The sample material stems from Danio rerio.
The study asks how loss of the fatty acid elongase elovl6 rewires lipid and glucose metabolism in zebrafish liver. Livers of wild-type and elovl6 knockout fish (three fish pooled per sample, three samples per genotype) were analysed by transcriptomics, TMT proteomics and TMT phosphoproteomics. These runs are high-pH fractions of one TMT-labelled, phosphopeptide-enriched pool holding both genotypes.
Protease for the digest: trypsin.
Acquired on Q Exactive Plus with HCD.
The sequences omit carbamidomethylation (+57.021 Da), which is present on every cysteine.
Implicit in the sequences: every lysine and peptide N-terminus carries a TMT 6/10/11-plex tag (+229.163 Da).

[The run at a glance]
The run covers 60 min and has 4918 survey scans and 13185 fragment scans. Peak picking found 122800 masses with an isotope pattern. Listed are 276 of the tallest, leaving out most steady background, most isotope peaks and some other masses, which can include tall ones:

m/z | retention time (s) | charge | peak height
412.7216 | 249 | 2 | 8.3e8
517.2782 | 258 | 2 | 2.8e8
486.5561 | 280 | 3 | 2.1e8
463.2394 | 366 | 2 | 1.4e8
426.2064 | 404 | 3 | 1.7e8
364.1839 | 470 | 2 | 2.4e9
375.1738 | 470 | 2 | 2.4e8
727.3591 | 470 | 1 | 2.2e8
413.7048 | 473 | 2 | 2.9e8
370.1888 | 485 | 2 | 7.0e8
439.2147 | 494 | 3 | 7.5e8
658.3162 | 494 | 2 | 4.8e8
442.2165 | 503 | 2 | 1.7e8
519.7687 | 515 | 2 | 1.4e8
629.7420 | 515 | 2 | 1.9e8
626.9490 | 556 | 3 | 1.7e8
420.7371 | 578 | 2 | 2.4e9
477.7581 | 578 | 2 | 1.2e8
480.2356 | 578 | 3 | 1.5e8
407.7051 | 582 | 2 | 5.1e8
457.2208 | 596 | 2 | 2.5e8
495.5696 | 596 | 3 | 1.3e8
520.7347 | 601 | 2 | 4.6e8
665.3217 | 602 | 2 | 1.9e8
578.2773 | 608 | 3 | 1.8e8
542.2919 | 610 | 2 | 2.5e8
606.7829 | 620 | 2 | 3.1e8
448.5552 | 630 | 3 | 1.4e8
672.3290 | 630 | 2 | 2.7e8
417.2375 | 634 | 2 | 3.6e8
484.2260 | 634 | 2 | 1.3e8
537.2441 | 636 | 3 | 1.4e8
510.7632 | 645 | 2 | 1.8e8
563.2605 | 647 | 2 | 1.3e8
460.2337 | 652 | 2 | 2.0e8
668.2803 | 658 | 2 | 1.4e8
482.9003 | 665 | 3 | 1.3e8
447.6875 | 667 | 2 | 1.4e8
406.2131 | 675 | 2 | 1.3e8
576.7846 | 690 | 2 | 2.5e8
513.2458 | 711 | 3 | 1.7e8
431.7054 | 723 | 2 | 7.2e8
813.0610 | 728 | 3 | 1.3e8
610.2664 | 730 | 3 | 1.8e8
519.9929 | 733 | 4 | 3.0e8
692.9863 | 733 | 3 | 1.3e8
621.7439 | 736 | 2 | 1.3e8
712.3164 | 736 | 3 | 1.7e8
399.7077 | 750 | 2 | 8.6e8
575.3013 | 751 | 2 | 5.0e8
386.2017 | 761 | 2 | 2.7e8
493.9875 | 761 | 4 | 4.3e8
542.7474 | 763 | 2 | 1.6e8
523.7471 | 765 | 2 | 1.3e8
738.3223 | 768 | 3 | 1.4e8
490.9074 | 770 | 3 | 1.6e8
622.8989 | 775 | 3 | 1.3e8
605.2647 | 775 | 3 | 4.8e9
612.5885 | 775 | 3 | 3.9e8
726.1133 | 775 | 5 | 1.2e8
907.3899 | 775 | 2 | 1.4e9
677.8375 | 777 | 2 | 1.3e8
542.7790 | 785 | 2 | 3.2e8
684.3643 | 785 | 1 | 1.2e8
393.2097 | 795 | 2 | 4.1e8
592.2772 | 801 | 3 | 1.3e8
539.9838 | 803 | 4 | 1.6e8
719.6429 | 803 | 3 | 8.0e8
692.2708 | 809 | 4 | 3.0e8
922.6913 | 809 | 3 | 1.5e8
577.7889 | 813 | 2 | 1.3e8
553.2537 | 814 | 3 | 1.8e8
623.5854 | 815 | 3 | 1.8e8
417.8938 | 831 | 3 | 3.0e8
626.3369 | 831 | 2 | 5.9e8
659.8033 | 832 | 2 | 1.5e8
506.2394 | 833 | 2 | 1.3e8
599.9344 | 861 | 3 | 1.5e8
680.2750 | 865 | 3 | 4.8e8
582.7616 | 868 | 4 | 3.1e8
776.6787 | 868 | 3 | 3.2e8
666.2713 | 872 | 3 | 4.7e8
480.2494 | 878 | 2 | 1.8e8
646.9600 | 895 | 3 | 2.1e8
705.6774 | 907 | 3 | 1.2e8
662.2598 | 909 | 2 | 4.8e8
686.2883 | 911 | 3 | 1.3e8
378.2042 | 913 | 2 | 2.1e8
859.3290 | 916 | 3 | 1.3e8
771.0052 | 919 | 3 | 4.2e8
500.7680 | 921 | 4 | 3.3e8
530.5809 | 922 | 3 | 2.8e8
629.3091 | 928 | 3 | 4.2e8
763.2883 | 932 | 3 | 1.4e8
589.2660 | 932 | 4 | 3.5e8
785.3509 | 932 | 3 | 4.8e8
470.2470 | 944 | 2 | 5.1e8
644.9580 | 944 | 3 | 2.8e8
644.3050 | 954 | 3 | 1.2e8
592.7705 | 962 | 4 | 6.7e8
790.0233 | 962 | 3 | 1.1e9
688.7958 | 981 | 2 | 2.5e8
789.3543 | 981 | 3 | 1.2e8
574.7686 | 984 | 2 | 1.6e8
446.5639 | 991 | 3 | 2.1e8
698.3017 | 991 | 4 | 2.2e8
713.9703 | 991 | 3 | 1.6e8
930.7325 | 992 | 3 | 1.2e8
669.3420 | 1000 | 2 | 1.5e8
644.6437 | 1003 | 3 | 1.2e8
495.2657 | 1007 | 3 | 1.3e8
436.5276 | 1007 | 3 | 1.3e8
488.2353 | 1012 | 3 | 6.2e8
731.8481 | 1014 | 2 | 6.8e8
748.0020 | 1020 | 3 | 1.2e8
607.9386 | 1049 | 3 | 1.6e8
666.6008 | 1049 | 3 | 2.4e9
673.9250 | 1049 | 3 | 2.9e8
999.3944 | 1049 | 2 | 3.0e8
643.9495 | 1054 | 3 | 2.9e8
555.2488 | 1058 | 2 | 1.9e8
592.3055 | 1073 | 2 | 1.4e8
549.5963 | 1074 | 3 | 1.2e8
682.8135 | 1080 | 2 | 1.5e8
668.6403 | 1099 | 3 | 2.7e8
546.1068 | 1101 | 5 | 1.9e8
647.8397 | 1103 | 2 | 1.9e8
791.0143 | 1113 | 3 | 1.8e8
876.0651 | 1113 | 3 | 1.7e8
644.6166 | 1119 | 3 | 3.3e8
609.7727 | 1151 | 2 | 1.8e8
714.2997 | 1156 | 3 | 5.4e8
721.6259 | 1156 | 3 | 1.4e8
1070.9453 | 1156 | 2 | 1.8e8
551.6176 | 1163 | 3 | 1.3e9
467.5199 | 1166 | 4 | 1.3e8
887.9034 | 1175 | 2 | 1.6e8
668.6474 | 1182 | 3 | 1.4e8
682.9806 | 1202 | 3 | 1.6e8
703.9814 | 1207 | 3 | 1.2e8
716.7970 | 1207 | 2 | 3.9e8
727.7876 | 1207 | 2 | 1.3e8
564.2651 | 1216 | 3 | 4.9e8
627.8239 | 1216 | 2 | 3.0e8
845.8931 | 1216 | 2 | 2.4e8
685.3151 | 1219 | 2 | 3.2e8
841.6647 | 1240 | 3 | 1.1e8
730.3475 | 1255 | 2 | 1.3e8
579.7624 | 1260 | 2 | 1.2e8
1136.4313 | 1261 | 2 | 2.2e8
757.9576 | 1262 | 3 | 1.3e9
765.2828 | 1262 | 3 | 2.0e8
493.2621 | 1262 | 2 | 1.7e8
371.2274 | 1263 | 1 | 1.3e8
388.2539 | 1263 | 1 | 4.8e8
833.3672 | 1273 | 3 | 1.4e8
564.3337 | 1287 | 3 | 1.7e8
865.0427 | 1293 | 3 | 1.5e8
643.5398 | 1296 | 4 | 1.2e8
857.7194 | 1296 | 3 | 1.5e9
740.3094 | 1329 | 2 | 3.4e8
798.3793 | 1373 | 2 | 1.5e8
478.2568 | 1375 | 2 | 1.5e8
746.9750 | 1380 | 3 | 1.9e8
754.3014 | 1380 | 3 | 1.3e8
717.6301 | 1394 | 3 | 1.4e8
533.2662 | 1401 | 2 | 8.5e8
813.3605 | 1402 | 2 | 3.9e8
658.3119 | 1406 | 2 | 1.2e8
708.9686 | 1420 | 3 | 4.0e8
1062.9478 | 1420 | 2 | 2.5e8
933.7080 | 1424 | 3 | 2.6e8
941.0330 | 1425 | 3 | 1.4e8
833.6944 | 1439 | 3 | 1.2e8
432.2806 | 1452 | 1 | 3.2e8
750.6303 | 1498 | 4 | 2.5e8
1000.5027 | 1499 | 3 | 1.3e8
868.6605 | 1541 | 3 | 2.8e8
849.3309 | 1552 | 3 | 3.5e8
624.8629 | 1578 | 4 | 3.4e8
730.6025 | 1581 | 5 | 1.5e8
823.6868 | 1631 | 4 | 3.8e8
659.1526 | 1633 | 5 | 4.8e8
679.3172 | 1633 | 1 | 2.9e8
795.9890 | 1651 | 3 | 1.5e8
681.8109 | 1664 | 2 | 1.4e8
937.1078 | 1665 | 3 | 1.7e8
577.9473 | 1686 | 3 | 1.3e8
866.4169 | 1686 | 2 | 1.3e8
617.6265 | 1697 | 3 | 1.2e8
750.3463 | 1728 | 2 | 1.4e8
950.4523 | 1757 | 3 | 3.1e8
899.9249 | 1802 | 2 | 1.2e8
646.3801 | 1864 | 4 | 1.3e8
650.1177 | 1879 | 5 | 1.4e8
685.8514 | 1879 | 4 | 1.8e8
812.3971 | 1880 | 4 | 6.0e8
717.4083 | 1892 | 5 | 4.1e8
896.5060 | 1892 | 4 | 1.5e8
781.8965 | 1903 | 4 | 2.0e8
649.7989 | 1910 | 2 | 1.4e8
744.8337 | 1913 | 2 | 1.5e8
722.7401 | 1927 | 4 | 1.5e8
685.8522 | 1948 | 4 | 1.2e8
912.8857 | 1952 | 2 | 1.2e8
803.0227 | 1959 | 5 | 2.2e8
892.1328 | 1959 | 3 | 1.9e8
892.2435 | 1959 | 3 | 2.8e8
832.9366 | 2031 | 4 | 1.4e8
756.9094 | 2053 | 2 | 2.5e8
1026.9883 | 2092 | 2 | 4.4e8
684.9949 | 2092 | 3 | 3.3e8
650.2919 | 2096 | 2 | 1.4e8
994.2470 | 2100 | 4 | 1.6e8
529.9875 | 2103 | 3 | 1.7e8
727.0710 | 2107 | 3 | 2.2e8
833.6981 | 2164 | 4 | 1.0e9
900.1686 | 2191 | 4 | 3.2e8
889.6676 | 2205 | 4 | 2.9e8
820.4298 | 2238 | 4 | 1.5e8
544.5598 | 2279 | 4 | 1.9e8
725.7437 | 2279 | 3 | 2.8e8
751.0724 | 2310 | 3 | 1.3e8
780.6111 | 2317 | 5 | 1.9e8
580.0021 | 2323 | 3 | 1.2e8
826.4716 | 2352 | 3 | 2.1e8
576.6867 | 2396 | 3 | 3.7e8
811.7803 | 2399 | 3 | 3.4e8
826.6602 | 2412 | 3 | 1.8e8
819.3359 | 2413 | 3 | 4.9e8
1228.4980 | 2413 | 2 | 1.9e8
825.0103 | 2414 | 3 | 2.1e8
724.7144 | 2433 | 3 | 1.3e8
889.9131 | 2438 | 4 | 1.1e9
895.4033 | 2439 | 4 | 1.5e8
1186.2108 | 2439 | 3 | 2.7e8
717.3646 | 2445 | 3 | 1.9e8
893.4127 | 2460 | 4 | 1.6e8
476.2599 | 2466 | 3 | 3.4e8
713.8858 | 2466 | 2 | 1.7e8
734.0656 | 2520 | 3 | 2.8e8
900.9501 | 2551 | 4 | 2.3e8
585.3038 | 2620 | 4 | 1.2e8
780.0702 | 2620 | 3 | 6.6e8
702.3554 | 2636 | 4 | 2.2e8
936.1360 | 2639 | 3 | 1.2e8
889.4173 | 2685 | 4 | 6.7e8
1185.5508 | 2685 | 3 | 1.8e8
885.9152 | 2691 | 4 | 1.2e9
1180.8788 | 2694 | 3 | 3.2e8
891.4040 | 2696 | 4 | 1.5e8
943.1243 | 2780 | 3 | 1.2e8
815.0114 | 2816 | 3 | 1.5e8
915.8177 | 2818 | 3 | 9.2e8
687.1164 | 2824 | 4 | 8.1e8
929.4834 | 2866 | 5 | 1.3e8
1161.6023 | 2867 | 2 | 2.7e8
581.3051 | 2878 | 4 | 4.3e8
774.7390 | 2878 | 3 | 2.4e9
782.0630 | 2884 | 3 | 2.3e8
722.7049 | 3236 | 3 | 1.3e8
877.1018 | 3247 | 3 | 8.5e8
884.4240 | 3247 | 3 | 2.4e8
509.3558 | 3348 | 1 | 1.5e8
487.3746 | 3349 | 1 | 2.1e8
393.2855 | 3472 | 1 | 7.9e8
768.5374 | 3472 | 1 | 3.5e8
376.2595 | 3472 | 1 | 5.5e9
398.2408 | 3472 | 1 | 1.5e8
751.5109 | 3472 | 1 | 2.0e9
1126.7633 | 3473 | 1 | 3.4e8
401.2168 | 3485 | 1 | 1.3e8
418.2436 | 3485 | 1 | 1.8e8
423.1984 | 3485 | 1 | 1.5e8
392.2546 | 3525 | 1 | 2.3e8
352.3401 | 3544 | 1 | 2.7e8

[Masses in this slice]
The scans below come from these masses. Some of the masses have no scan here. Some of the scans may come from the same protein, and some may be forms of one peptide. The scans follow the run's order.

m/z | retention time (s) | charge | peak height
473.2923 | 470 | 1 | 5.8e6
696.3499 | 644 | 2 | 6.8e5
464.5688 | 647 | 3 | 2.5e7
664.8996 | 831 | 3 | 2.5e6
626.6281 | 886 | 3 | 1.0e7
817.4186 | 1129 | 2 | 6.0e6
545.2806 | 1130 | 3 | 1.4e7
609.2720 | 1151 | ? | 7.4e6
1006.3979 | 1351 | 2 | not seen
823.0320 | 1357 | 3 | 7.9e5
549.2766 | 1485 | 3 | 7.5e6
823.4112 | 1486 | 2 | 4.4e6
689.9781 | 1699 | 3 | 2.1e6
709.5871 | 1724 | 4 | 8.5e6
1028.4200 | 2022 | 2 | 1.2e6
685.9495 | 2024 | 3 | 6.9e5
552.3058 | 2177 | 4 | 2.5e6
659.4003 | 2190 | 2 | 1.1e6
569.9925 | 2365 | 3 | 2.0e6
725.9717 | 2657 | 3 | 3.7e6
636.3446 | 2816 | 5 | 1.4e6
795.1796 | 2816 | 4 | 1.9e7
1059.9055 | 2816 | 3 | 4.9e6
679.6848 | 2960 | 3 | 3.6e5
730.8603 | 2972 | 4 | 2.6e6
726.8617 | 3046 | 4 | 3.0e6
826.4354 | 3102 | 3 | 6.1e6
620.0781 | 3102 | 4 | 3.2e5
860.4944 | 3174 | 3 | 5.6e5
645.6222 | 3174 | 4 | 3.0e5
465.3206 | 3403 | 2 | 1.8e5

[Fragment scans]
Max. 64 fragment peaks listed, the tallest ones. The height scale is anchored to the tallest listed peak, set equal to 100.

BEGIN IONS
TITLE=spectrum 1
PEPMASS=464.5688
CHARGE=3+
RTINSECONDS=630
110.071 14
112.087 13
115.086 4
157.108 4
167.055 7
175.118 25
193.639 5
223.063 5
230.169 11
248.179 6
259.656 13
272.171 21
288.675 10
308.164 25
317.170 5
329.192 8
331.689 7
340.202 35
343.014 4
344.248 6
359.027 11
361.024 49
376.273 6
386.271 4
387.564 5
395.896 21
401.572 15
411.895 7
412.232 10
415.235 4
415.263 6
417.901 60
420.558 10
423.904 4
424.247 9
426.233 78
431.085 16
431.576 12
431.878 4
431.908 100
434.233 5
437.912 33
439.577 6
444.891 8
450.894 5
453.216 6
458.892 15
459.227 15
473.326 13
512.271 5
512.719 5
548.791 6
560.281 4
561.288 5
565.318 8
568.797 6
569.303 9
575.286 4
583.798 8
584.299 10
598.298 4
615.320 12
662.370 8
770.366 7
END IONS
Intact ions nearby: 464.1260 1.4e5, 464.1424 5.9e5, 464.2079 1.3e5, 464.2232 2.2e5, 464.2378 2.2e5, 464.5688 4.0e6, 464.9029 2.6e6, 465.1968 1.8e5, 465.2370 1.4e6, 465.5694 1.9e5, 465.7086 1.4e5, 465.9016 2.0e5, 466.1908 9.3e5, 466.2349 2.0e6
Fragment assignments: [(112.087, "immonium R-NH3"), (157.108, "y1-H2O"), (175.118, "y1"), (193.639, "b1++"), (230.169, "whole tag"), (272.171, "y2"), (308.164, "b3-H3PO4++"), (329.192, "y3"), (331.689, "y6-NH3++"), (340.202, "y6++"), (386.271, "b1"), (431.908, "prec-H3PO4+++"), (458.892, "prec-NH3+++"), (459.227, "prec-NH3+++ M+1"), (565.318, "y5-NH3"), (615.320, "b3-H3PO4"), (662.370, "y6-NH3")]
Proposed peptide: RCS[Phospho]PPRGPR
Chance of being right: 0.99
Could also be: nothing close
Source protein: Tyrosine-protein phosphatase non-receptor type 12 isoform X5 (ptpn12, A0AC58J5Y7)

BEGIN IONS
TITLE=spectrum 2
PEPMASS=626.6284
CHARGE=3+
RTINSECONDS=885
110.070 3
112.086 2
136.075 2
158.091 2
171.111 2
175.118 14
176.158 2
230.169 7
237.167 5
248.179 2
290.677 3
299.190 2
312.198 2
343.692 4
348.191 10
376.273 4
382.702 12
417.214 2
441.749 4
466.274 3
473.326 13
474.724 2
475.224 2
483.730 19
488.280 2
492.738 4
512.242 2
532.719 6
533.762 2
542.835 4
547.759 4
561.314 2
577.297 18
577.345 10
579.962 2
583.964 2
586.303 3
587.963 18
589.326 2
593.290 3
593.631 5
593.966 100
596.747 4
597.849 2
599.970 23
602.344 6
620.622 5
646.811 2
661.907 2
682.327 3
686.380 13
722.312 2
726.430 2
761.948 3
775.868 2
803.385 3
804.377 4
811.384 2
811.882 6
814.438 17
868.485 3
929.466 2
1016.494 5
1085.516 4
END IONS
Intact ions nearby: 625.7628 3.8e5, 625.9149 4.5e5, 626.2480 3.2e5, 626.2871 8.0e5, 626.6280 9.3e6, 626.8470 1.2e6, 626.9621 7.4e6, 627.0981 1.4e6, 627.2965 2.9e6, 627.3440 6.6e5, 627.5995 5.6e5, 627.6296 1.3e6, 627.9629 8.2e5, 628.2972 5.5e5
Fragment assignments: [(110.070, "immonium H"), (112.086, "immonium R-NH3"), (158.091, "y1-NH3"), (175.118, "y1"), (230.169, "whole tag"), (290.677, "b3++"), (343.692, "y6++"), (348.191, "b4++"), (382.702, "b5-H3PO4++"), (483.730, "b7-H3PO4++"), (488.280, "y4"), (512.242, "b8-H3PO4++"), (532.719, "b7++"), (547.759, "b9-H3PO4++"), (589.326, "y5"), (593.966, "prec-H3PO4+++"), (596.747, "b9++"), (620.622, "prec-H2O+++"), (646.811, "b11-H3PO4++"), (682.327, "b12-H3PO4++"), (686.380, "y6"), (722.312, "b12-H2O++"), (803.385, "b14-H3PO4++"), (814.438, "y8"), (929.466, "y9"), (1016.494, "y10"), (1085.516, "y11-H3PO4")]
Proposed peptide: HGRDS[Phospho]SDGAPTALER
Chance of being right: 0.98
Could also be: nothing close
Source protein: PRKC apoptosis WT1 regulator protein (pawr, Q5XJ95)

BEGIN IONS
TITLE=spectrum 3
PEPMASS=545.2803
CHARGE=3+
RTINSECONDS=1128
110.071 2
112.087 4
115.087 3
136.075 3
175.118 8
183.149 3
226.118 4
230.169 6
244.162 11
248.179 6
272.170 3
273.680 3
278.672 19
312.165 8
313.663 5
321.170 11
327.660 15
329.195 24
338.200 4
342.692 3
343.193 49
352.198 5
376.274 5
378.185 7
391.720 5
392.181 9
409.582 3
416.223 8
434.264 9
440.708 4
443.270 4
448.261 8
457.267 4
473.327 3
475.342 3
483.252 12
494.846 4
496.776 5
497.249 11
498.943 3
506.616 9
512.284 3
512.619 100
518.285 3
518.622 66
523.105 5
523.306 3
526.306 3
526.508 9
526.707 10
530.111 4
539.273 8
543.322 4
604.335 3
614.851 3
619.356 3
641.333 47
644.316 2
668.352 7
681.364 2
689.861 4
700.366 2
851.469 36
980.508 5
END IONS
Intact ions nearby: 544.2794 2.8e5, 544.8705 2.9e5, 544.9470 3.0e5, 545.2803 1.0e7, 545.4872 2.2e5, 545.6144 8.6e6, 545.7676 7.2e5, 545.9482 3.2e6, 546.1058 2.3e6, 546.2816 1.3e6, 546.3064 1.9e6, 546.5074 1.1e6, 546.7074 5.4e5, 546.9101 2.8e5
Fragment assignments: [(112.087, "immonium R-NH3"), (175.118, "y1"), (226.118, "PQ internal"), (230.169, "whole tag"), (244.162, "b2++"), (278.672, "b3-H3PO4++"), (312.165, "y3-NH3"), (321.170, "y6++"), (327.660, "b3++"), (329.195, "y3"), (343.193, "b4-H3PO4++"), (391.720, "b5-H3PO4++"), (392.181, "b4++"), (416.223, "y4"), (440.708, "b5++"), (448.261, "b6-H3PO4++"), (497.249, "b6++"), (512.619, "prec-H3PO4+++"), (539.273, "prec-H2O+++"), (604.335, "b9-H3PO4++"), (641.333, "y6"), (644.316, "b9-H2O++"), (681.364, "b11-H3PO4++"), (851.469, "y8"), (980.508, "y9")]
Proposed peptide: TRS[Phospho]EPLPQSPGR
Chance of being right: 0.95
Could also be: nothing close
Source protein: Histone deacetylase 7 isoform X1 (hdac7a, A0AC58INC6)

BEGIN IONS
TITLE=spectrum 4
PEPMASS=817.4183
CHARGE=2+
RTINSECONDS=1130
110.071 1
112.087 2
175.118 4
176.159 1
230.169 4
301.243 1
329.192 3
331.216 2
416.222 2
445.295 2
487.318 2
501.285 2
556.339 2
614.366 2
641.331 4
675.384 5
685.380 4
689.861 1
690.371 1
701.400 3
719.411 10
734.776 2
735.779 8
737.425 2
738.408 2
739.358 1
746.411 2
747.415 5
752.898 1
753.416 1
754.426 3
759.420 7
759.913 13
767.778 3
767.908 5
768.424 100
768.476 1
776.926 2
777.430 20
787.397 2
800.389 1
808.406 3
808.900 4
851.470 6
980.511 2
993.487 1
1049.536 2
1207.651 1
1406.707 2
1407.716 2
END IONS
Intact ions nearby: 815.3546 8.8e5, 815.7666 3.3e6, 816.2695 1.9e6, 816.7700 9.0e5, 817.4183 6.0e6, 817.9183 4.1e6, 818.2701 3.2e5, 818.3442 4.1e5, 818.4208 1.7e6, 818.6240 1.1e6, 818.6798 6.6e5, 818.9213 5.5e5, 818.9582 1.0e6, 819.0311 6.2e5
Same neutral mass as scan 3, at another charge and at about the same time. The peaks in common include that scan's y1, y3, y4, y6, y8 and y9.
Fragment assignments: [(112.087, "immonium R-NH3"), (175.118, "y1"), (230.169, "whole tag"), (329.192, "y3"), (331.216, "b1"), (416.222, "y4"), (487.318, "b2"), (556.339, "b3-H3PO4"), (641.331, "y6"), (685.380, "b4-H3PO4"), (768.424, "prec-H3PO4++"), (808.406, "prec-H2O++"), (808.900, "prec-NH3++"), (851.470, "y8"), (980.511, "y9"), (993.487, "b6"), (1049.536, "y10-H3PO4"), (1207.651, "b9-H3PO4")]
Proposed peptide: TRS[Phospho]EPLPQSPGR
Chance of being right: 0.99
Could also be: nothing close
Source protein: Histone deacetylase 7 isoform X1 (hdac7a, A0AC58INC6)

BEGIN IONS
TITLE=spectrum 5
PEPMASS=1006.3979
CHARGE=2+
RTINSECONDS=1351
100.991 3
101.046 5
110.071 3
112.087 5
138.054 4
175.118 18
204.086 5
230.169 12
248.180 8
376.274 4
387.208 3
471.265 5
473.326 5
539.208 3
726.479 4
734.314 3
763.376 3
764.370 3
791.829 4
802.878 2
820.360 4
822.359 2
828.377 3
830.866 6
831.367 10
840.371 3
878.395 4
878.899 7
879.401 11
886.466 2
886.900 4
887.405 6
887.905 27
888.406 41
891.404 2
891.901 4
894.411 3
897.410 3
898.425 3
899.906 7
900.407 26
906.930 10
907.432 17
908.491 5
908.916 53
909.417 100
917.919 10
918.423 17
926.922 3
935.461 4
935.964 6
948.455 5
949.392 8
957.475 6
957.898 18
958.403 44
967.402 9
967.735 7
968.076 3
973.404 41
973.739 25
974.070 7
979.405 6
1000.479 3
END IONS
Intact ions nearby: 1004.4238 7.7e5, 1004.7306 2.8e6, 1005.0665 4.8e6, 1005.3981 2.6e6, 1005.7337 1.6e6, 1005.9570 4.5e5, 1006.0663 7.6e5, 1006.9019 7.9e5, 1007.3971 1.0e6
Fragment assignments: no assignments
Proposed peptide: no peptide assigned

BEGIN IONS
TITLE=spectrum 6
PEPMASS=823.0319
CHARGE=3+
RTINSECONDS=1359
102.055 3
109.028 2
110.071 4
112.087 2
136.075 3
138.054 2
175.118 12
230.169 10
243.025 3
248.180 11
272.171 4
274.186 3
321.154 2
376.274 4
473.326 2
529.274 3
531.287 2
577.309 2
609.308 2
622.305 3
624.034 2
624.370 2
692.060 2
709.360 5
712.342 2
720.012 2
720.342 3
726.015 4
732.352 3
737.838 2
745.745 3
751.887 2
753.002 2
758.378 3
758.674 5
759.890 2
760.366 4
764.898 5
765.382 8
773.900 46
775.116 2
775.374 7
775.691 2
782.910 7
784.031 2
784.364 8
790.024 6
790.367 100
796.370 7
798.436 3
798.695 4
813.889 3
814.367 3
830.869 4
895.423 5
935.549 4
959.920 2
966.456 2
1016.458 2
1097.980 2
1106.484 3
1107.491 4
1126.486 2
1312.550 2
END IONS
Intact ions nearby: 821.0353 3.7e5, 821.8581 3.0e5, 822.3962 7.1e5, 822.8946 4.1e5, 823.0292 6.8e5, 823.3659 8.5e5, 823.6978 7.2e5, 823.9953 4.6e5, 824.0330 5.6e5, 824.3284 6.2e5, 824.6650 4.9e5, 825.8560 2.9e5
Fragment assignments: [(102.055, "immonium E"), (112.087, "immonium R-NH3"), (136.075, "immonium Y"), (175.118, "y1"), (230.169, "whole tag"), (321.154, "y2-NH3"), (529.274, "b8-H3PO4++"), (577.309, "y5-H2O"), (622.305, "b10-H3PO4++"), (709.360, "y7"), (737.838, "b12-H3PO4++"), (790.367, "prec-H3PO4+++"), (830.869, "b14-H3PO4++"), (895.423, "y9"), (959.920, "b18-H3PO4++"), (966.456, "y10"), (1016.458, "b19-H3PO4++"), (1097.980, "b20-H3PO4++"), (1126.486, "y11"), (1312.550, "y13")]
Proposed peptide: S[Phospho]VSRETGEGECAGEGGSGLYR
Chance of being right: 0.35
Could also be: SVSRET[Phospho]GEGECAGEGGSGLYR (0.25); SVS[Phospho]RETGEGECAGEGGSGLYR (0.25)
The site of the modification is ambiguous.
Source protein: Pecanex-like protein (pcnx1, A0A8M3BET8)

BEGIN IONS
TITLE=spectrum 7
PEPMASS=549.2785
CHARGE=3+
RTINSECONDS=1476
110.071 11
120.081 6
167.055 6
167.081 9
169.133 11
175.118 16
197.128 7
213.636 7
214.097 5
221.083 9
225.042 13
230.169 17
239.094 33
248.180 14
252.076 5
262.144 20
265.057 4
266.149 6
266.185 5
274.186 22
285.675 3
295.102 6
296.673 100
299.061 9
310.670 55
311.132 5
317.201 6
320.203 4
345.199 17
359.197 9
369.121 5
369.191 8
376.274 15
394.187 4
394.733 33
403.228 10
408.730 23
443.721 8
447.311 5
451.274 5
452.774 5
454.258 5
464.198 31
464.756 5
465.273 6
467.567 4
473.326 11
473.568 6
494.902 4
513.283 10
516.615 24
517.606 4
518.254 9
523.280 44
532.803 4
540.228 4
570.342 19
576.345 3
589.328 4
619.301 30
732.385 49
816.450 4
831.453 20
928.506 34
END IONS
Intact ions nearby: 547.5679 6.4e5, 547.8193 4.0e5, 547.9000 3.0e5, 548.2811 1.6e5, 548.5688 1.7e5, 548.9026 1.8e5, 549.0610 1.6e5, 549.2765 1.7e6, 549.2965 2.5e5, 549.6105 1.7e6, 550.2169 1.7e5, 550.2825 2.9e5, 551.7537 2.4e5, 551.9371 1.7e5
Fragment assignments: [(110.071, "immonium H"), (169.133, "PV-CO internal"), (175.118, "y1"), (197.128, "PV internal"), (230.169, "whole tag"), (262.144, "b3-H3PO4++"), (265.057, "S[Phospho]P internal"), (274.186, "y2"), (310.670, "b4-H3PO4++"), (311.132, "b3++"), (317.201, "b1"), (359.197, "b5-H3PO4++"), (403.228, "y3"), (408.730, "b6-H3PO4++"), (454.258, "b2"), (464.756, "y8++"), (465.273, "b7-H3PO4++"), (513.283, "y9++"), (516.615, "prec-H3PO4+++"), (518.254, "y4"), (523.280, "b3-H3PO4"), (619.301, "y5"), (732.385, "y6"), (816.450, "b6-H3PO4"), (831.453, "y7"), (928.506, "y8")]
Proposed peptide: SHS[Phospho]PPVITDEVR
Chance of being right: 0.99
Could also be: nothing close
Source protein: [histone H3]-trimethyl-L-lysine(9) demethylase (kdm4c, A2RRT0)

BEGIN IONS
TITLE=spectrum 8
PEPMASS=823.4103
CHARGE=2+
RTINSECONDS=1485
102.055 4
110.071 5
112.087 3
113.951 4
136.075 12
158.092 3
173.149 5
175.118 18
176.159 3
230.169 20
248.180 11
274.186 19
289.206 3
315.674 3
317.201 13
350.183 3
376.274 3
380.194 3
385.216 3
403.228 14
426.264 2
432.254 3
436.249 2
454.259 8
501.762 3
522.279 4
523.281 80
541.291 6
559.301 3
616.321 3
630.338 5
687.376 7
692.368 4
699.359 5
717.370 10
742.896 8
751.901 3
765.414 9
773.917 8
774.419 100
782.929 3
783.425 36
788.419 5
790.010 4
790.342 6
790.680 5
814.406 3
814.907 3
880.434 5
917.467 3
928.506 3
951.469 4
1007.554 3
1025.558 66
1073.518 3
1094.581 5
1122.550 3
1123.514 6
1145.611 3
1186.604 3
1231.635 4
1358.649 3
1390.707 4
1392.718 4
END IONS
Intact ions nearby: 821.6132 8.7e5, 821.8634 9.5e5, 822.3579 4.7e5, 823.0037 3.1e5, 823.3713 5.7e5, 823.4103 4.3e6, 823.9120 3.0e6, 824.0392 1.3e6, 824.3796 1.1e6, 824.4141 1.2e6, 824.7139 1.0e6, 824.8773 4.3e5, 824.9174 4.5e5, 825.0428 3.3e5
The same neutral mass as scan 7, at another charge and at about the same time. Recurring here: that scan's b1, b2, y1, y2, y3 and y8.
Fragment assignments: [(102.055, "immonium E"), (110.071, "immonium H"), (112.087, "immonium R-NH3"), (158.092, "y1-NH3"), (175.118, "y1"), (230.169, "whole tag"), (274.186, "y2"), (289.206, "a1"), (317.201, "b1"), (385.216, "y3-H2O"), (403.228, "y3"), (426.264, "a2"), (436.249, "b2-H2O"), (454.259, "b2"), (523.281, "b3-H3PO4"), (616.321, "y11-H3PO4++"), (774.419, "prec-H3PO4++"), (814.406, "prec-H2O++"), (814.907, "prec-H2O++ M+1"), (928.506, "y8"), (1007.554, "y9-H2O"), (1025.558, "y9"), (1094.581, "y10-H3PO4"), (1145.611, "b9-H3PO4"), (1231.635, "y11-H3PO4")]
Proposed peptide: SHS[Phospho]PPVITDEVR
Chance of being right: 0.99
Could also be: nothing close
Source protein: [histone H3]-trimethyl-L-lysine(9) demethylase (kdm4c, A2RRT0)

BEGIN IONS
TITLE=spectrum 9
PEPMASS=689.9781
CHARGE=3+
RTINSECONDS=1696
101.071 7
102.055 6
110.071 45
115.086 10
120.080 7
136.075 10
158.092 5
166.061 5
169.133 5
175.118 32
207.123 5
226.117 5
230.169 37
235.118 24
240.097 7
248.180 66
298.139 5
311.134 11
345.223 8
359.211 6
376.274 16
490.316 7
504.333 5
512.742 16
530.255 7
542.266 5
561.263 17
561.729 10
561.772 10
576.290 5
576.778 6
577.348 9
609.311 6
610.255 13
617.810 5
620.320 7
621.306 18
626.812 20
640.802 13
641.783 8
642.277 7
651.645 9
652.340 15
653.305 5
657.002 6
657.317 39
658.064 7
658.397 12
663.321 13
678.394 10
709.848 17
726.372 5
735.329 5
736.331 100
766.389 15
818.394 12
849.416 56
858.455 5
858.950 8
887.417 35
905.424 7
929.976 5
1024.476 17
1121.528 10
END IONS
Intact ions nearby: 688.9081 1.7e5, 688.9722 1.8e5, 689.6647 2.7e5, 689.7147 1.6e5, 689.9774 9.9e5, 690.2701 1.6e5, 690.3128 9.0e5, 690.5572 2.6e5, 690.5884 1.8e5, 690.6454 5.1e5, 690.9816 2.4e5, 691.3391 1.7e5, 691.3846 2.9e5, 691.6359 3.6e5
Fragment assignments: [(101.071, "immonium Q"), (102.055, "immonium E"), (110.071, "immonium H"), (120.080, "immonium F"), (158.092, "y1-NH3"), (175.118, "y1"), (207.123, "PH-CO internal"), (230.169, "whole tag"), (235.118, "PH internal"), (345.223, "y3"), (359.211, "b1"), (512.742, "y9-H3PO4++"), (542.266, "b7++"), (561.263, "y10-H3PO4++"), (561.729, "y9++"), (576.778, "b8-H3PO4++"), (610.255, "y10++"), (617.810, "y11-H3PO4++"), (621.306, "b3"), (657.317, "prec-H3PO4+++"), (736.331, "b4"), (818.394, "y7"), (849.416, "b5"), (887.417, "y8-H3PO4"), (1024.476, "y9-H3PO4"), (1121.528, "y10-H3PO4")]
Proposed peptide: EFDDLPHS[Phospho]EQSEAVR
Chance of being right: 0.98
Could also be: nothing close
Source protein: Calcium-transporting ATPase (atp2a1l, A0A2R8RK22)

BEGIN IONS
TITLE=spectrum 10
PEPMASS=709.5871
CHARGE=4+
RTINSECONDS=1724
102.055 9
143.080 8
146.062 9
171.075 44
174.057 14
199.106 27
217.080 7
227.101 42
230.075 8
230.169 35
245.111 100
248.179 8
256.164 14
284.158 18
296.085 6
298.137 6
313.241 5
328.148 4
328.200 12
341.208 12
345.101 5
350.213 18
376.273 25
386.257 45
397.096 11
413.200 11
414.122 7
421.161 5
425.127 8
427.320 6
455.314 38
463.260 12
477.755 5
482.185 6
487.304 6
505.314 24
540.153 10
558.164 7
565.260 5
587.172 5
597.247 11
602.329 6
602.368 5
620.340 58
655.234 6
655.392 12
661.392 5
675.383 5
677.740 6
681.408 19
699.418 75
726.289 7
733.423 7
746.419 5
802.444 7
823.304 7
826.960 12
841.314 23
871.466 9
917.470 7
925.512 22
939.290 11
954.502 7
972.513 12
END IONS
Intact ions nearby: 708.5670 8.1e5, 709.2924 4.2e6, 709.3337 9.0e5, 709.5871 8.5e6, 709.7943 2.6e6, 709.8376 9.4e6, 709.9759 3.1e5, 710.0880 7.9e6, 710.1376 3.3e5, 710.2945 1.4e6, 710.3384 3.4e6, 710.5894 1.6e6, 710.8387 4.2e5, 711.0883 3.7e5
Fragment assignments: no assignments
Proposed peptide: unknown

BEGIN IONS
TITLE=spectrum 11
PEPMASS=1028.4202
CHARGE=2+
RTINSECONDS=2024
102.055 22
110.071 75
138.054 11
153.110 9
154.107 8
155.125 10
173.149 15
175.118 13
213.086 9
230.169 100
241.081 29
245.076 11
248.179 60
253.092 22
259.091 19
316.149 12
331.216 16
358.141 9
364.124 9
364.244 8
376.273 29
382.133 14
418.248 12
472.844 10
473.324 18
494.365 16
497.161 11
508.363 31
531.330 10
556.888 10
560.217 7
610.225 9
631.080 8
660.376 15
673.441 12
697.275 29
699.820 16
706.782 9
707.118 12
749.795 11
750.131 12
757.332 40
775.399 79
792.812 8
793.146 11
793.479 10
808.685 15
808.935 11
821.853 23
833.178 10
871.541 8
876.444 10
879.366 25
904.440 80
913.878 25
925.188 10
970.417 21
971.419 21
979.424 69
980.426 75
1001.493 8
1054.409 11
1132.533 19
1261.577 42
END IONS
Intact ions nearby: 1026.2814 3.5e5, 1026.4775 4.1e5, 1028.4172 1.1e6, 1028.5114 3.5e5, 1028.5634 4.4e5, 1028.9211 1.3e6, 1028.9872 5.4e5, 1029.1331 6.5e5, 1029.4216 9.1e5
Fragment assignments: [(102.055, "immonium E"), (110.071, "immonium H"), (230.169, "whole tag"), (245.076, "ED internal"), (253.092, "HD internal"), (316.149, "y3-H3PO4"), (331.216, "b1"), (358.141, "EPM internal"), (364.124, "EHD-H2O internal"), (382.133, "EHD internal"), (418.248, "b2"), (497.161, "HDED internal"), (531.330, "b3"), (560.217, "y5-H3PO4"), (610.225, "PMEHD internal"), (660.376, "b4"), (697.275, "y6-H3PO4"), (699.820, "b10++"), (757.332, "b11++"), (775.399, "b5"), (821.853, "b12++"), (876.444, "a6"), (879.366, "b13++"), (904.440, "b6"), (913.878, "b14-H3PO4++"), (979.424, "prec-H3PO4++"), (1001.493, "b7"), (1054.409, "y9-H3PO4"), (1132.533, "b8"), (1261.577, "b9")]
Proposed peptide: TSLEDEPMEHDEDS[Phospho]L
Chance of being right: 0.99
Could also be: nothing close
Source protein: Histone deacetylase 7 isoform X1 (hdac7a, A0AC58INC6)

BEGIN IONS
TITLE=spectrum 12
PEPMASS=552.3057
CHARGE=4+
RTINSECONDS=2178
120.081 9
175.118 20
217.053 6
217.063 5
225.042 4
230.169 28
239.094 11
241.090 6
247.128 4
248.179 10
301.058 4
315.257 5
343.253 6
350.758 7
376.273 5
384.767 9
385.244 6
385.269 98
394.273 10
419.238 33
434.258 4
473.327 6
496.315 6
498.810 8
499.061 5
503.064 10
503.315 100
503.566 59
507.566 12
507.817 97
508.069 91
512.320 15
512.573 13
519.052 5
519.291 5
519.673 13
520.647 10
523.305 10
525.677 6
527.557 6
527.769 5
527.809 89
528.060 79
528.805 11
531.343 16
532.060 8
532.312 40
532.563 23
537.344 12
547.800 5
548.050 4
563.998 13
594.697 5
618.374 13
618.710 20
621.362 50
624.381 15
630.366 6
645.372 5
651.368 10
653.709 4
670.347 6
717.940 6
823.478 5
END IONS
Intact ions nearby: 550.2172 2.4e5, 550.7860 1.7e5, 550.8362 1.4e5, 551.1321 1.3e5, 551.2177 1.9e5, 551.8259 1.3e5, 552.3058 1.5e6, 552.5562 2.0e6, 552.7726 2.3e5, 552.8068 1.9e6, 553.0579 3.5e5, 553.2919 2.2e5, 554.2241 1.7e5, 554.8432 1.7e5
Fragment assignments: no assignments
Proposed peptide: unidentified

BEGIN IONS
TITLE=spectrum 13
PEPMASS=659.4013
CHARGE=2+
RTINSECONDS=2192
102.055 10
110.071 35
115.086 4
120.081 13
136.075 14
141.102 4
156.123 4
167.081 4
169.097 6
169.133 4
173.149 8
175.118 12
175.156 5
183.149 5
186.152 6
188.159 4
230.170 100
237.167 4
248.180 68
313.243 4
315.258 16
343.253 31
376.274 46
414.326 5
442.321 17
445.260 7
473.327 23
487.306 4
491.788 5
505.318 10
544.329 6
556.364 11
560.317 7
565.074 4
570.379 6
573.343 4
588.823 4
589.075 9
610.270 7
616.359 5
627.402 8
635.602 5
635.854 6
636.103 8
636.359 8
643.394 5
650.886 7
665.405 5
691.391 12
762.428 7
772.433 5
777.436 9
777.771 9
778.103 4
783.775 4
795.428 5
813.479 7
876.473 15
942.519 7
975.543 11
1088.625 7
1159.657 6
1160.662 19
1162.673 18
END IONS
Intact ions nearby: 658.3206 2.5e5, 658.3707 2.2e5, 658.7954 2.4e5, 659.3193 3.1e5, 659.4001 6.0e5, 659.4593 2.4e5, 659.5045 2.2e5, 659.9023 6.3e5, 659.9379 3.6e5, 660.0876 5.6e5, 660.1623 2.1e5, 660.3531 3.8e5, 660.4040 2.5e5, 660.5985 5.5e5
Fragment assignments: [(102.055, "immonium E"), (230.170, "whole tag"), (315.258, "a1"), (343.253, "b1"), (376.274, "y1"), (414.326, "a2"), (442.321, "b2"), (487.306, "y2-H2O"), (505.318, "y2"), (556.364, "b3"), (627.402, "b4"), (650.886, "prec-NH3++"), (691.391, "y3"), (762.428, "y4"), (813.479, "b5"), (876.473, "y5"), (942.519, "b6"), (975.543, "y6")]
Proposed peptide: LVNAWEK
Chance of being right: 0.99
Could also be: nothing close
Source protein: Apolipoprotein A-II (apoa2, B3DFP9)

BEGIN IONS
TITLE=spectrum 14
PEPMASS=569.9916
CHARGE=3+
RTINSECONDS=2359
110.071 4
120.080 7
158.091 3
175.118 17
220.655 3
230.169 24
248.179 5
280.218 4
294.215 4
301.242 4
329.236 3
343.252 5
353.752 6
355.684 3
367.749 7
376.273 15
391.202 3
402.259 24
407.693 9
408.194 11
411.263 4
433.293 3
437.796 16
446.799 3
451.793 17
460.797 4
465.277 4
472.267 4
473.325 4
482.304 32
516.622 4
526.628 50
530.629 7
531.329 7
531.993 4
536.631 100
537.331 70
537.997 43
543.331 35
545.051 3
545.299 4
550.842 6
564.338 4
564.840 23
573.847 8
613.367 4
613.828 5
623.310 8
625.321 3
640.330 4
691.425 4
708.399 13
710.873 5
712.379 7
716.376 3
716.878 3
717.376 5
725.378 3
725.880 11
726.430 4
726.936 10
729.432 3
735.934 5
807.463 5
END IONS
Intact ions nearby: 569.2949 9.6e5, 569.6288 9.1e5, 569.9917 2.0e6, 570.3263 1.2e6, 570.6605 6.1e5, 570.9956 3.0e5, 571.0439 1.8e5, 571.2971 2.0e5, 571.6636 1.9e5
Fragment assignments: [(120.080, "immonium F"), (158.091, "y1-NH3"), (175.118, "y1"), (230.169, "whole tag"), (294.215, "b1++"), (367.749, "b2++"), (402.259, "b3-H3PO4++"), (451.793, "b4-H3PO4++"), (465.277, "y4-NH3"), (482.304, "y4"), (537.331, "prec-H3PO4+++"), (564.840, "b6-H3PO4++"), (613.367, "b7-H3PO4++"), (613.828, "b6++"), (708.399, "y6"), (710.873, "b8++"), (807.463, "y7")]
Proposed peptide: KFS[Phospho]VPEPPLR
Chance of being right: 0.99
Could also be: nothing close
Source protein: Ankyrin repeat and sterile alpha motif domain-containing protein 1B (anks1b, A5PMU4)

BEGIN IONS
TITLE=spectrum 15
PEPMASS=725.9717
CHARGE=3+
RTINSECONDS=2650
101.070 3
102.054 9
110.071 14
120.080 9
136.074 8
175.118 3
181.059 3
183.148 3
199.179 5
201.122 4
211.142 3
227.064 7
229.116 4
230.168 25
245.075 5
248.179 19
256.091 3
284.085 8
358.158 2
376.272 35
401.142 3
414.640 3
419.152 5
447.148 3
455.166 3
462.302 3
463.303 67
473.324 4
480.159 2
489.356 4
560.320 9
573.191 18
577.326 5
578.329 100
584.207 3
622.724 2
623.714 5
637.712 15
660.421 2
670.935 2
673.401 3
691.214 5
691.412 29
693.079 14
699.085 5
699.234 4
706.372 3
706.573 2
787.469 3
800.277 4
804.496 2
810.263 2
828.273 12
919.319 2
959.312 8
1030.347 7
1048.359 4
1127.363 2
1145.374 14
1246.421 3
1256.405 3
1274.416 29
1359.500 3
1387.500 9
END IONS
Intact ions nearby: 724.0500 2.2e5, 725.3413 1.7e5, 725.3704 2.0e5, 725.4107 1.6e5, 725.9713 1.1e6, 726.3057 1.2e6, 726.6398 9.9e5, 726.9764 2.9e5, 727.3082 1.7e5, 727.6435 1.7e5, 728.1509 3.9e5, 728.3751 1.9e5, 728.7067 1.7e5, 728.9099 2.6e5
Fragment assignments: no assignments
Proposed peptide: none found

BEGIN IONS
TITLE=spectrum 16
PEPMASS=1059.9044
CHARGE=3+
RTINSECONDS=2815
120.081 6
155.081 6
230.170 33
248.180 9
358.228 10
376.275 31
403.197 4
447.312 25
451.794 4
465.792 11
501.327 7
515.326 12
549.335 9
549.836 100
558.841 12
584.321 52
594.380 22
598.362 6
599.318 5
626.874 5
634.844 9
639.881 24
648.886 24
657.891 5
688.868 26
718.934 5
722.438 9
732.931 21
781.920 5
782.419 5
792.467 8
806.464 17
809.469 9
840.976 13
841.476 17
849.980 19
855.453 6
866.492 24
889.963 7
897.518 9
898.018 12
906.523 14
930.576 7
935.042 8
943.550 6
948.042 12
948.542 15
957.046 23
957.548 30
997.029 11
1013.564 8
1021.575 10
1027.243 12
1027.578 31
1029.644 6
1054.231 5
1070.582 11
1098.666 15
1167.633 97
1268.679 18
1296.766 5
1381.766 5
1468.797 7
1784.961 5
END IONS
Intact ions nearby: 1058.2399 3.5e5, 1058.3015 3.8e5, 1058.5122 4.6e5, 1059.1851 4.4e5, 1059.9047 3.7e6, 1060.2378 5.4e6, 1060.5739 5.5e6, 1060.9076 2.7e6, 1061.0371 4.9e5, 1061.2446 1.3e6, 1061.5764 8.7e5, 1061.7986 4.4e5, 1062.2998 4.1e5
Fragment assignments: [(120.081, "immonium F"), (155.081, "PG internal"), (230.170, "whole tag"), (358.228, "b1"), (376.275, "y1"), (403.197, "PAFS internal"), (447.312, "y2"), (465.792, "b4++"), (515.326, "b5++"), (549.836, "b6-H3PO4++"), (584.321, "y9++"), (594.380, "y3"), (598.362, "b7-H3PO4++"), (634.844, "y10++"), (648.886, "b8-H3PO4++"), (688.868, "b8-H2O++"), (722.438, "y4"), (732.931, "b10-H3PO4++"), (781.920, "b10++"), (782.419, "b10++ M+1"), (806.464, "b11-H3PO4++"), (809.469, "y5"), (849.980, "b12-H3PO4++"), (855.453, "b11++"), (866.492, "y6"), (889.963, "b12-H2O++"), (906.523, "b13-H3PO4++"), (930.576, "b4"), (957.046, "b14-H3PO4++"), (957.548, "b14-H3PO4++ M+1"), (997.029, "b14-H2O++"), (1013.564, "y7"), (1027.243, "prec-H3PO4+++"), (1027.578, "prec-H3PO4+++ M+1"), (1029.644, "b5"), (1054.231, "prec-NH3+++"), (1070.582, "y8"), (1098.666, "b6-H3PO4"), (1167.633, "y9"), (1268.679, "y10"), (1296.766, "b8-H3PO4"), (1381.766, "y11"), (1468.797, "y12")]
Proposed peptide: QNTKVS[Phospho]PTPAFSLTPGFGSQFAK
Chance of being right: 0.98
Could also be: nothing close
Source protein: E3 SUMO-protein ligase RanBP2 isoform X1 (ranbp2, A0AC58GFB4)

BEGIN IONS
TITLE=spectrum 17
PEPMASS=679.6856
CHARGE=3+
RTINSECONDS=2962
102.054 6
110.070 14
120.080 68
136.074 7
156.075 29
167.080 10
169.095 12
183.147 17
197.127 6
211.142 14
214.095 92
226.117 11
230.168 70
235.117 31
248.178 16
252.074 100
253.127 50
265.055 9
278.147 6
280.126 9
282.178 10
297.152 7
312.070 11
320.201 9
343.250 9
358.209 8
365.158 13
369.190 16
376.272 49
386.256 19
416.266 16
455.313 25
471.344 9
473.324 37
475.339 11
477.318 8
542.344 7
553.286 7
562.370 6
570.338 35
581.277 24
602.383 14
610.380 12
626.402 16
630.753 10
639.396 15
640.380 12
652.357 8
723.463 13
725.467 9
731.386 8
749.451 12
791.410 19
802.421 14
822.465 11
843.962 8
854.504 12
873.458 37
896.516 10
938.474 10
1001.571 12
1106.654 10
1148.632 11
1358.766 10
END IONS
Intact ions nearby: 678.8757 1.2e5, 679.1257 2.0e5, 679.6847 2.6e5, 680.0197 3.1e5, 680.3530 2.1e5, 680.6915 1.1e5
Fragment assignments: no assignments
Proposed peptide: none found

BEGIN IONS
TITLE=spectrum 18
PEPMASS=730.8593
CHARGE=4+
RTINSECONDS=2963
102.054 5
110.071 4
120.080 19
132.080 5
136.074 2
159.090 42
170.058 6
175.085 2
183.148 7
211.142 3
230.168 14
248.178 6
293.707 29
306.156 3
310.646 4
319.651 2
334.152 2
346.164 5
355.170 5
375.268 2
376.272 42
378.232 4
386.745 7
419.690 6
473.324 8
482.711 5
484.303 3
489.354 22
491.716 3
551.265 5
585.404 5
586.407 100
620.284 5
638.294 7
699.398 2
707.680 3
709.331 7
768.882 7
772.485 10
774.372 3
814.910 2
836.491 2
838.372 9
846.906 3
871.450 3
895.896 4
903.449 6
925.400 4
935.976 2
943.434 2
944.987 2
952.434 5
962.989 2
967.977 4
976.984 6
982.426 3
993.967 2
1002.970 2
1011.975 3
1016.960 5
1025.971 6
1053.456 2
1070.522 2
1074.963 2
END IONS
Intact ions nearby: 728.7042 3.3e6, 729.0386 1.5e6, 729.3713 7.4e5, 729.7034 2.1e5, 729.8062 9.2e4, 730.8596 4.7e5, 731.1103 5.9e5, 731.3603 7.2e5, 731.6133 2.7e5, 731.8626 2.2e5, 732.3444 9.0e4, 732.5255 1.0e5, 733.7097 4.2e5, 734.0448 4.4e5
Fragment assignments: [(102.054, "immonium E"), (120.080, "immonium F"), (159.090, "immonium W"), (183.148, "PL-CO internal"), (211.142, "PL internal"), (230.168, "whole tag"), (293.707, "y3++"), (306.156, "FW-CO internal"), (334.152, "FW internal"), (376.272, "y1"), (378.232, "y4-NH3++"), (386.745, "y4++"), (489.354, "y2"), (551.265, "b3"), (586.407, "y3"), (620.284, "b4-H2O"), (638.294, "b4"), (709.331, "b5"), (768.882, "b12-H3PO4++"), (772.485, "y4"), (774.372, "b6-CH4SO"), (838.372, "b6"), (895.896, "b14-H3PO4++"), (925.400, "b7"), (952.434, "b15-H3PO4++"), (982.426, "b8"), (1025.971, "b16-H3PO4++"), (1053.456, "b9"), (1074.963, "b16++")]
Proposed peptide: SSM[Oxidation]SAESGAGS[Phospho]KSS[Phospho]LFWPLK
Chance of being right: 0.50
Could also be: SSM[Oxidation]SAESGAGS[Phospho]KS[Phospho]SLFWPLK (0.40); SSM[Oxidation]SAESGAGSKS[Phospho]S[Phospho]LFWPLK (0.05)
The site of the modification is ambiguous.
Source protein: Uncharacterized protein LOC562053 (LOC562053, A0AB13A8W4)

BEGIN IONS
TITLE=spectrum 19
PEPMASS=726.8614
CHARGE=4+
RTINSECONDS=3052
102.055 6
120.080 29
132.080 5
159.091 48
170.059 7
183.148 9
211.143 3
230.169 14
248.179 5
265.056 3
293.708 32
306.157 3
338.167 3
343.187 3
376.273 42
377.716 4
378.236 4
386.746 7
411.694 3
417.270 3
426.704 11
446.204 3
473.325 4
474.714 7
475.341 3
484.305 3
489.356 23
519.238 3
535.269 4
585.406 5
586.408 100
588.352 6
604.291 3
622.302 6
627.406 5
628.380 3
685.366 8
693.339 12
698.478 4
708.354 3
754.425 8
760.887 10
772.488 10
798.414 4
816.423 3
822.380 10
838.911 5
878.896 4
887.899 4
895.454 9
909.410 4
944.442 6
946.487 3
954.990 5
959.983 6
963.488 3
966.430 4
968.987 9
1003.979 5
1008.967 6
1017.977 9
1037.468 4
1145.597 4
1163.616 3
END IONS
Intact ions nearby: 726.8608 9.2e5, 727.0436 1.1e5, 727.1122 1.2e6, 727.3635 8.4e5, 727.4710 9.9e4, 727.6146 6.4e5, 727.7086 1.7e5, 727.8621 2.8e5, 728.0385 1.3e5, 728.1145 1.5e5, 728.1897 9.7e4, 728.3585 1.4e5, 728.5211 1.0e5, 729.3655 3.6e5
Fragment assignments: [(102.055, "immonium E"), (120.080, "immonium F"), (159.091, "immonium W"), (183.148, "PL-CO internal"), (211.143, "PL internal"), (230.169, "whole tag"), (293.708, "y3++"), (376.273, "y1"), (378.236, "y4-NH3++"), (386.746, "y4++"), (489.356, "y2"), (535.269, "b3"), (586.408, "y3"), (604.291, "b4-H2O"), (622.302, "b4"), (693.339, "b5"), (760.887, "b12-H3PO4++"), (772.488, "y4"), (822.380, "b6"), (887.899, "b14-H3PO4++"), (909.410, "b7"), (944.442, "b15-H3PO4++"), (966.430, "b8"), (1017.977, "b16-H3PO4++"), (1037.468, "b9")]
Proposed peptide: SSMSAESGAGS[Phospho]KSS[Phospho]LFWPLK
Chance of being right: 0.50
Could also be: SSMSAESGAGS[Phospho]KS[Phospho]SLFWPLK (0.40); SSMSAESGAGSKS[Phospho]S[Phospho]LFWPLK (0.10)
The site of the modification is ambiguous.
Source protein: Uncharacterized protein LOC562053 (LOC562053, A0AB13A8W4)

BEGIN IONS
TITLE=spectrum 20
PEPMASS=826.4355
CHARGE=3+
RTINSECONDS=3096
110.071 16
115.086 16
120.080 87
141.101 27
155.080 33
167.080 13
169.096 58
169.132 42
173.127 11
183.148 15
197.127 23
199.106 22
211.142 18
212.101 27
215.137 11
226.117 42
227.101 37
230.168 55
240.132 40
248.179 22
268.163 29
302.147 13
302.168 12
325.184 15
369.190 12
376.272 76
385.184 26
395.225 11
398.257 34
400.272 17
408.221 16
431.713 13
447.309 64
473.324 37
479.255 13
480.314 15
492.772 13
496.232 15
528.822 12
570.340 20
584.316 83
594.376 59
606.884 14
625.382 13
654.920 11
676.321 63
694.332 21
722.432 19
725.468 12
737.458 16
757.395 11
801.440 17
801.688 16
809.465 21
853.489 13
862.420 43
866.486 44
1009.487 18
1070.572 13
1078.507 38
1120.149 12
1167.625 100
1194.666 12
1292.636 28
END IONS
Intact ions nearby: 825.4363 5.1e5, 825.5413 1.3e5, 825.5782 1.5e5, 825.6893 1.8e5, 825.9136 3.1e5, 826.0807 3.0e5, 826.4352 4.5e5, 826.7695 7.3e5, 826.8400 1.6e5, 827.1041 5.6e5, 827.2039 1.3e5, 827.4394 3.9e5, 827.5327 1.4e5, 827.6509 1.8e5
Against scan 16, the neutral mass is about 700.41 Da lighter. The peaks in common include that scan's y2, y3, y4, y5, y6, y8, y9 and y9++.
Fragment assignments: [(120.080, "immonium F"), (141.101, "PA-CO internal"), (155.080, "PG internal"), (169.096, "PA internal"), (197.127, "LT-H2O internal"), (199.106, "PT internal"), (215.137, "LT internal"), (230.168, "whole tag"), (302.147, "PGF internal"), (302.168, "SLT internal"), (376.272, "y1"), (398.257, "b2-H3PO4"), (447.309, "y2"), (496.232, "b2"), (584.316, "y9++"), (594.376, "y3"), (676.321, "b4-H2O"), (694.332, "b4"), (722.432, "y4"), (809.465, "y5"), (862.420, "b6"), (866.486, "y6"), (1009.487, "b7"), (1070.572, "y8"), (1078.507, "b8-H2O"), (1167.625, "y9"), (1292.636, "b10-H2O")]
Proposed peptide: VS[Phospho]PTPAFSLTPGFGSQFAK
Chance of being right: 0.99
Could also be: nothing close
Source protein: E3 SUMO-protein ligase RanBP2 isoform X1 (ranbp2, A0AC58GFB4)

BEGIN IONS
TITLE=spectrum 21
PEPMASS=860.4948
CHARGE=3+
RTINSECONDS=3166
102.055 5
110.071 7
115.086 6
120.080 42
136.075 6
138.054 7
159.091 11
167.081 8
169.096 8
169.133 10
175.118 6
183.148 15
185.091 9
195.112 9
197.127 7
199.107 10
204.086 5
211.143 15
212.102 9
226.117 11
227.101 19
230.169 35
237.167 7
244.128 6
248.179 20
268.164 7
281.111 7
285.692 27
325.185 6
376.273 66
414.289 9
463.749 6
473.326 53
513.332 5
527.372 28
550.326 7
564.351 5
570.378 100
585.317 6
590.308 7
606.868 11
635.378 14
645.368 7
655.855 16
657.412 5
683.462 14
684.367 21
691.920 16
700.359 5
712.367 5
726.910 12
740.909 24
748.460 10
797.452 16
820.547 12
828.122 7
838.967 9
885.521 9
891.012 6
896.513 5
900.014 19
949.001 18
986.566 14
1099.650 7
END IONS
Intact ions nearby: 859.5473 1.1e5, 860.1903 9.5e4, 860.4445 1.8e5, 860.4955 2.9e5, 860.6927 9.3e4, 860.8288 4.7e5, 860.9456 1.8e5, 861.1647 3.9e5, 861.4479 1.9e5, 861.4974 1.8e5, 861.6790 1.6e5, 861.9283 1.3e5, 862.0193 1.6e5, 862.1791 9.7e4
Fragment assignments: [(102.055, "immonium E"), (183.148, "IP-CO internal"), (195.112, "PP internal"), (211.143, "IP internal"), (230.169, "whole tag"), (237.167, "y2++"), (285.692, "y3++"), (376.273, "y1"), (473.326, "y2"), (550.326, "y8++"), (570.378, "y3"), (590.308, "b6-H2O++"), (606.868, "y9++"), (635.378, "y10++"), (655.855, "b7++"), (683.462, "y4"), (684.367, "b8++"), (691.920, "y11++"), (740.909, "b9++"), (748.460, "y12++"), (797.452, "b10++"), (838.967, "b11-H2O++"), (885.521, "y6"), (891.012, "y15-H3PO4++"), (900.014, "b13-H3PO4++"), (949.001, "b13++"), (986.566, "y7"), (1099.650, "y8")]
Proposed peptide: KNSES[Phospho]LLGLLTSDIPPK
Chance of being right: 0.85
Could also be: KNS[Phospho]ESLLGLLTSDIPPK (0.15)
The site of the modification is ambiguous.
Source protein: E3 SUMO-protein ligase RanBP2 isoform X1 (ranbp2, A0AC58GFB4)

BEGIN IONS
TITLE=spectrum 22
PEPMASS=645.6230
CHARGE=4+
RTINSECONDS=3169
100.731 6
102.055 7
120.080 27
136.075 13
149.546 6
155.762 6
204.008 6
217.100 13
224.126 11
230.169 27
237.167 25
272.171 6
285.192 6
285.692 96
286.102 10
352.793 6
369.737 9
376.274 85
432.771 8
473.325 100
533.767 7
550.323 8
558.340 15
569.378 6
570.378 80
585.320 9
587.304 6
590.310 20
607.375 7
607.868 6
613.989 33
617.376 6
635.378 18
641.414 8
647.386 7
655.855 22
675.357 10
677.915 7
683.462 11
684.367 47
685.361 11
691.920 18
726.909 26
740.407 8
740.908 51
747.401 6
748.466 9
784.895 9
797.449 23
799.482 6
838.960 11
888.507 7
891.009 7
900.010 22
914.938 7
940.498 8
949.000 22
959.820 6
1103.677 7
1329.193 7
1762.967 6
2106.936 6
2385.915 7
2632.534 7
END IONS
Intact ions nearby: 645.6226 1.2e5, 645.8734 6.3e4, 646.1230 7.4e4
Same neutral mass as scan 21, at another charge and at about the same time. Recurring here: that scan's y2++, y3, y3++, y4, y8++, y10++, y11++ and y12++.
Fragment assignments: [(102.055, "immonium E"), (230.169, "whole tag"), (237.167, "y2++"), (285.692, "y3++"), (376.274, "y1"), (473.325, "y2"), (533.767, "b5-H2O++"), (550.323, "y8++"), (570.378, "y3"), (590.310, "b6-H2O++"), (635.378, "y10++"), (655.855, "b7++"), (675.357, "b8-H2O++"), (683.462, "y4"), (684.367, "b8++"), (691.920, "y11++"), (740.908, "b9++"), (748.466, "y12++"), (797.449, "b10++"), (838.960, "b11-H2O++"), (891.009, "y15-H3PO4++"), (900.010, "b13-H3PO4++"), (949.000, "b13++")]
Proposed peptide: KNSES[Phospho]LLGLLTSDIPPK
Chance of being right: 0.75
Could also be: KNS[Phospho]ESLLGLLTSDIPPK (0.25)
The site of the modification is ambiguous.
Source protein: E3 SUMO-protein ligase RanBP2 isoform X1 (ranbp2, A0AC58GFB4)

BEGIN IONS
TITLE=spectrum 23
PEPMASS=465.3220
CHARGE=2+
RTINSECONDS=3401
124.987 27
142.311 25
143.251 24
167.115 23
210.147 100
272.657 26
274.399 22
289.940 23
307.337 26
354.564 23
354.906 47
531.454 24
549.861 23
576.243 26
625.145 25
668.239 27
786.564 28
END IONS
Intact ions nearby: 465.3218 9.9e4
Fragment assignments: no assignments
Proposed peptide: not identified

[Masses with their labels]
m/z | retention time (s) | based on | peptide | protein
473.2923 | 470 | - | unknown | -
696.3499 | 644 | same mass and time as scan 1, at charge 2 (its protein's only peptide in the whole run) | RCS[Phospho]PPRGPR | ptpn12 (rests on one peptide)
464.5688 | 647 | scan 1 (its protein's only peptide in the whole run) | RCS[Phospho]PPRGPR | ptpn12 (rests on one peptide)
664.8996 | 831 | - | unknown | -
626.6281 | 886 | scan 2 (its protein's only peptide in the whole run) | HGRDS[Phospho]SDGAPTALER | pawr (rests on one peptide)
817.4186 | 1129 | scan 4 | TRS[Phospho]EPLPQSPGR | hdac7a
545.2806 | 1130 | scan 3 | TRS[Phospho]EPLPQSPGR | hdac7a
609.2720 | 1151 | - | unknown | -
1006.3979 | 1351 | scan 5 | unknown | -
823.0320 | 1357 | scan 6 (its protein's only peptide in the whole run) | S[Phospho]VSRETGEGECAGEGGSGLYR (site uncertain) | pcnx1 (rests on one peptide)
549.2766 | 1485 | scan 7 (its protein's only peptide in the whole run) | SHS[Phospho]PPVITDEVR | kdm4c (rests on one peptide)
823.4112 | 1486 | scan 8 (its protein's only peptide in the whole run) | SHS[Phospho]PPVITDEVR | kdm4c (rests on one peptide)
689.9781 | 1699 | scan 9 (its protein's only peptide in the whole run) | EFDDLPHS[Phospho]EQSEAVR | atp2a1l (rests on one peptide)
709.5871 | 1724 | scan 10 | unknown | -
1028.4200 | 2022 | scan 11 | TSLEDEPMEHDEDS[Phospho]L | hdac7a
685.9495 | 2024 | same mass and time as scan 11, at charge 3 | TSLEDEPMEHDEDS[Phospho]L | hdac7a
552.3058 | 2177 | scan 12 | unknown | -
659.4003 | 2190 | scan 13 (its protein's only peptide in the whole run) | LVNAWEK | apoa2 (rests on one peptide)
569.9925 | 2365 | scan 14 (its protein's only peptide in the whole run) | KFS[Phospho]VPEPPLR | anks1b (rests on one peptide)
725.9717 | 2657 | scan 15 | unknown | -
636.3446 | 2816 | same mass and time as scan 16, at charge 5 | QNTKVS[Phospho]PTPAFSLTPGFGSQFAK | ranbp2
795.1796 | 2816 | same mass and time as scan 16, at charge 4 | QNTKVS[Phospho]PTPAFSLTPGFGSQFAK | ranbp2
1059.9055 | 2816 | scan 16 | QNTKVS[Phospho]PTPAFSLTPGFGSQFAK | ranbp2
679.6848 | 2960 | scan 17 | unknown | -
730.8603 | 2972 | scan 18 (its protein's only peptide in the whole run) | SSM[Oxidation]SAESGAGS[Phospho]KSS[Phospho]LFWPLK (site uncertain) | Uncharacterized protein LOC562053 (A0AB13A8W4) (rests on one peptide)
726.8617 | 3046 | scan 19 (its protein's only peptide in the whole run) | SSMSAESGAGS[Phospho]KSS[Phospho]LFWPLK (site uncertain) | Uncharacterized protein LOC562053 (A0AB13A8W4) (rests on one peptide)
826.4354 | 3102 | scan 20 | VS[Phospho]PTPAFSLTPGFGSQFAK | ranbp2
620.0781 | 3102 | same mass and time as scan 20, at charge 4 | VS[Phospho]PTPAFSLTPGFGSQFAK | ranbp2
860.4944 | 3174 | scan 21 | KNSES[Phospho]LLGLLTSDIPPK (site uncertain) | ranbp2
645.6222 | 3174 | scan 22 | KNSES[Phospho]LLGLLTSDIPPK (site uncertain) | ranbp2
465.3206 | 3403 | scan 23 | unknown | -

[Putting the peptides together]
- Scans 3, 4 and 11: 2 peptides of Histone deacetylase 7 isoform X1 (hdac7a, A0AC58INC6). These scans cover residues 381-392 and 972-986 of its 986 residues.
- Scans 16, 20, 21 and 22: 3 peptides of E3 SUMO-protein ligase RanBP2 isoform X1 (ranbp2, A0AC58GFB4). These scans cover residues 807-823 and 1244-1266 of its 2746 residues.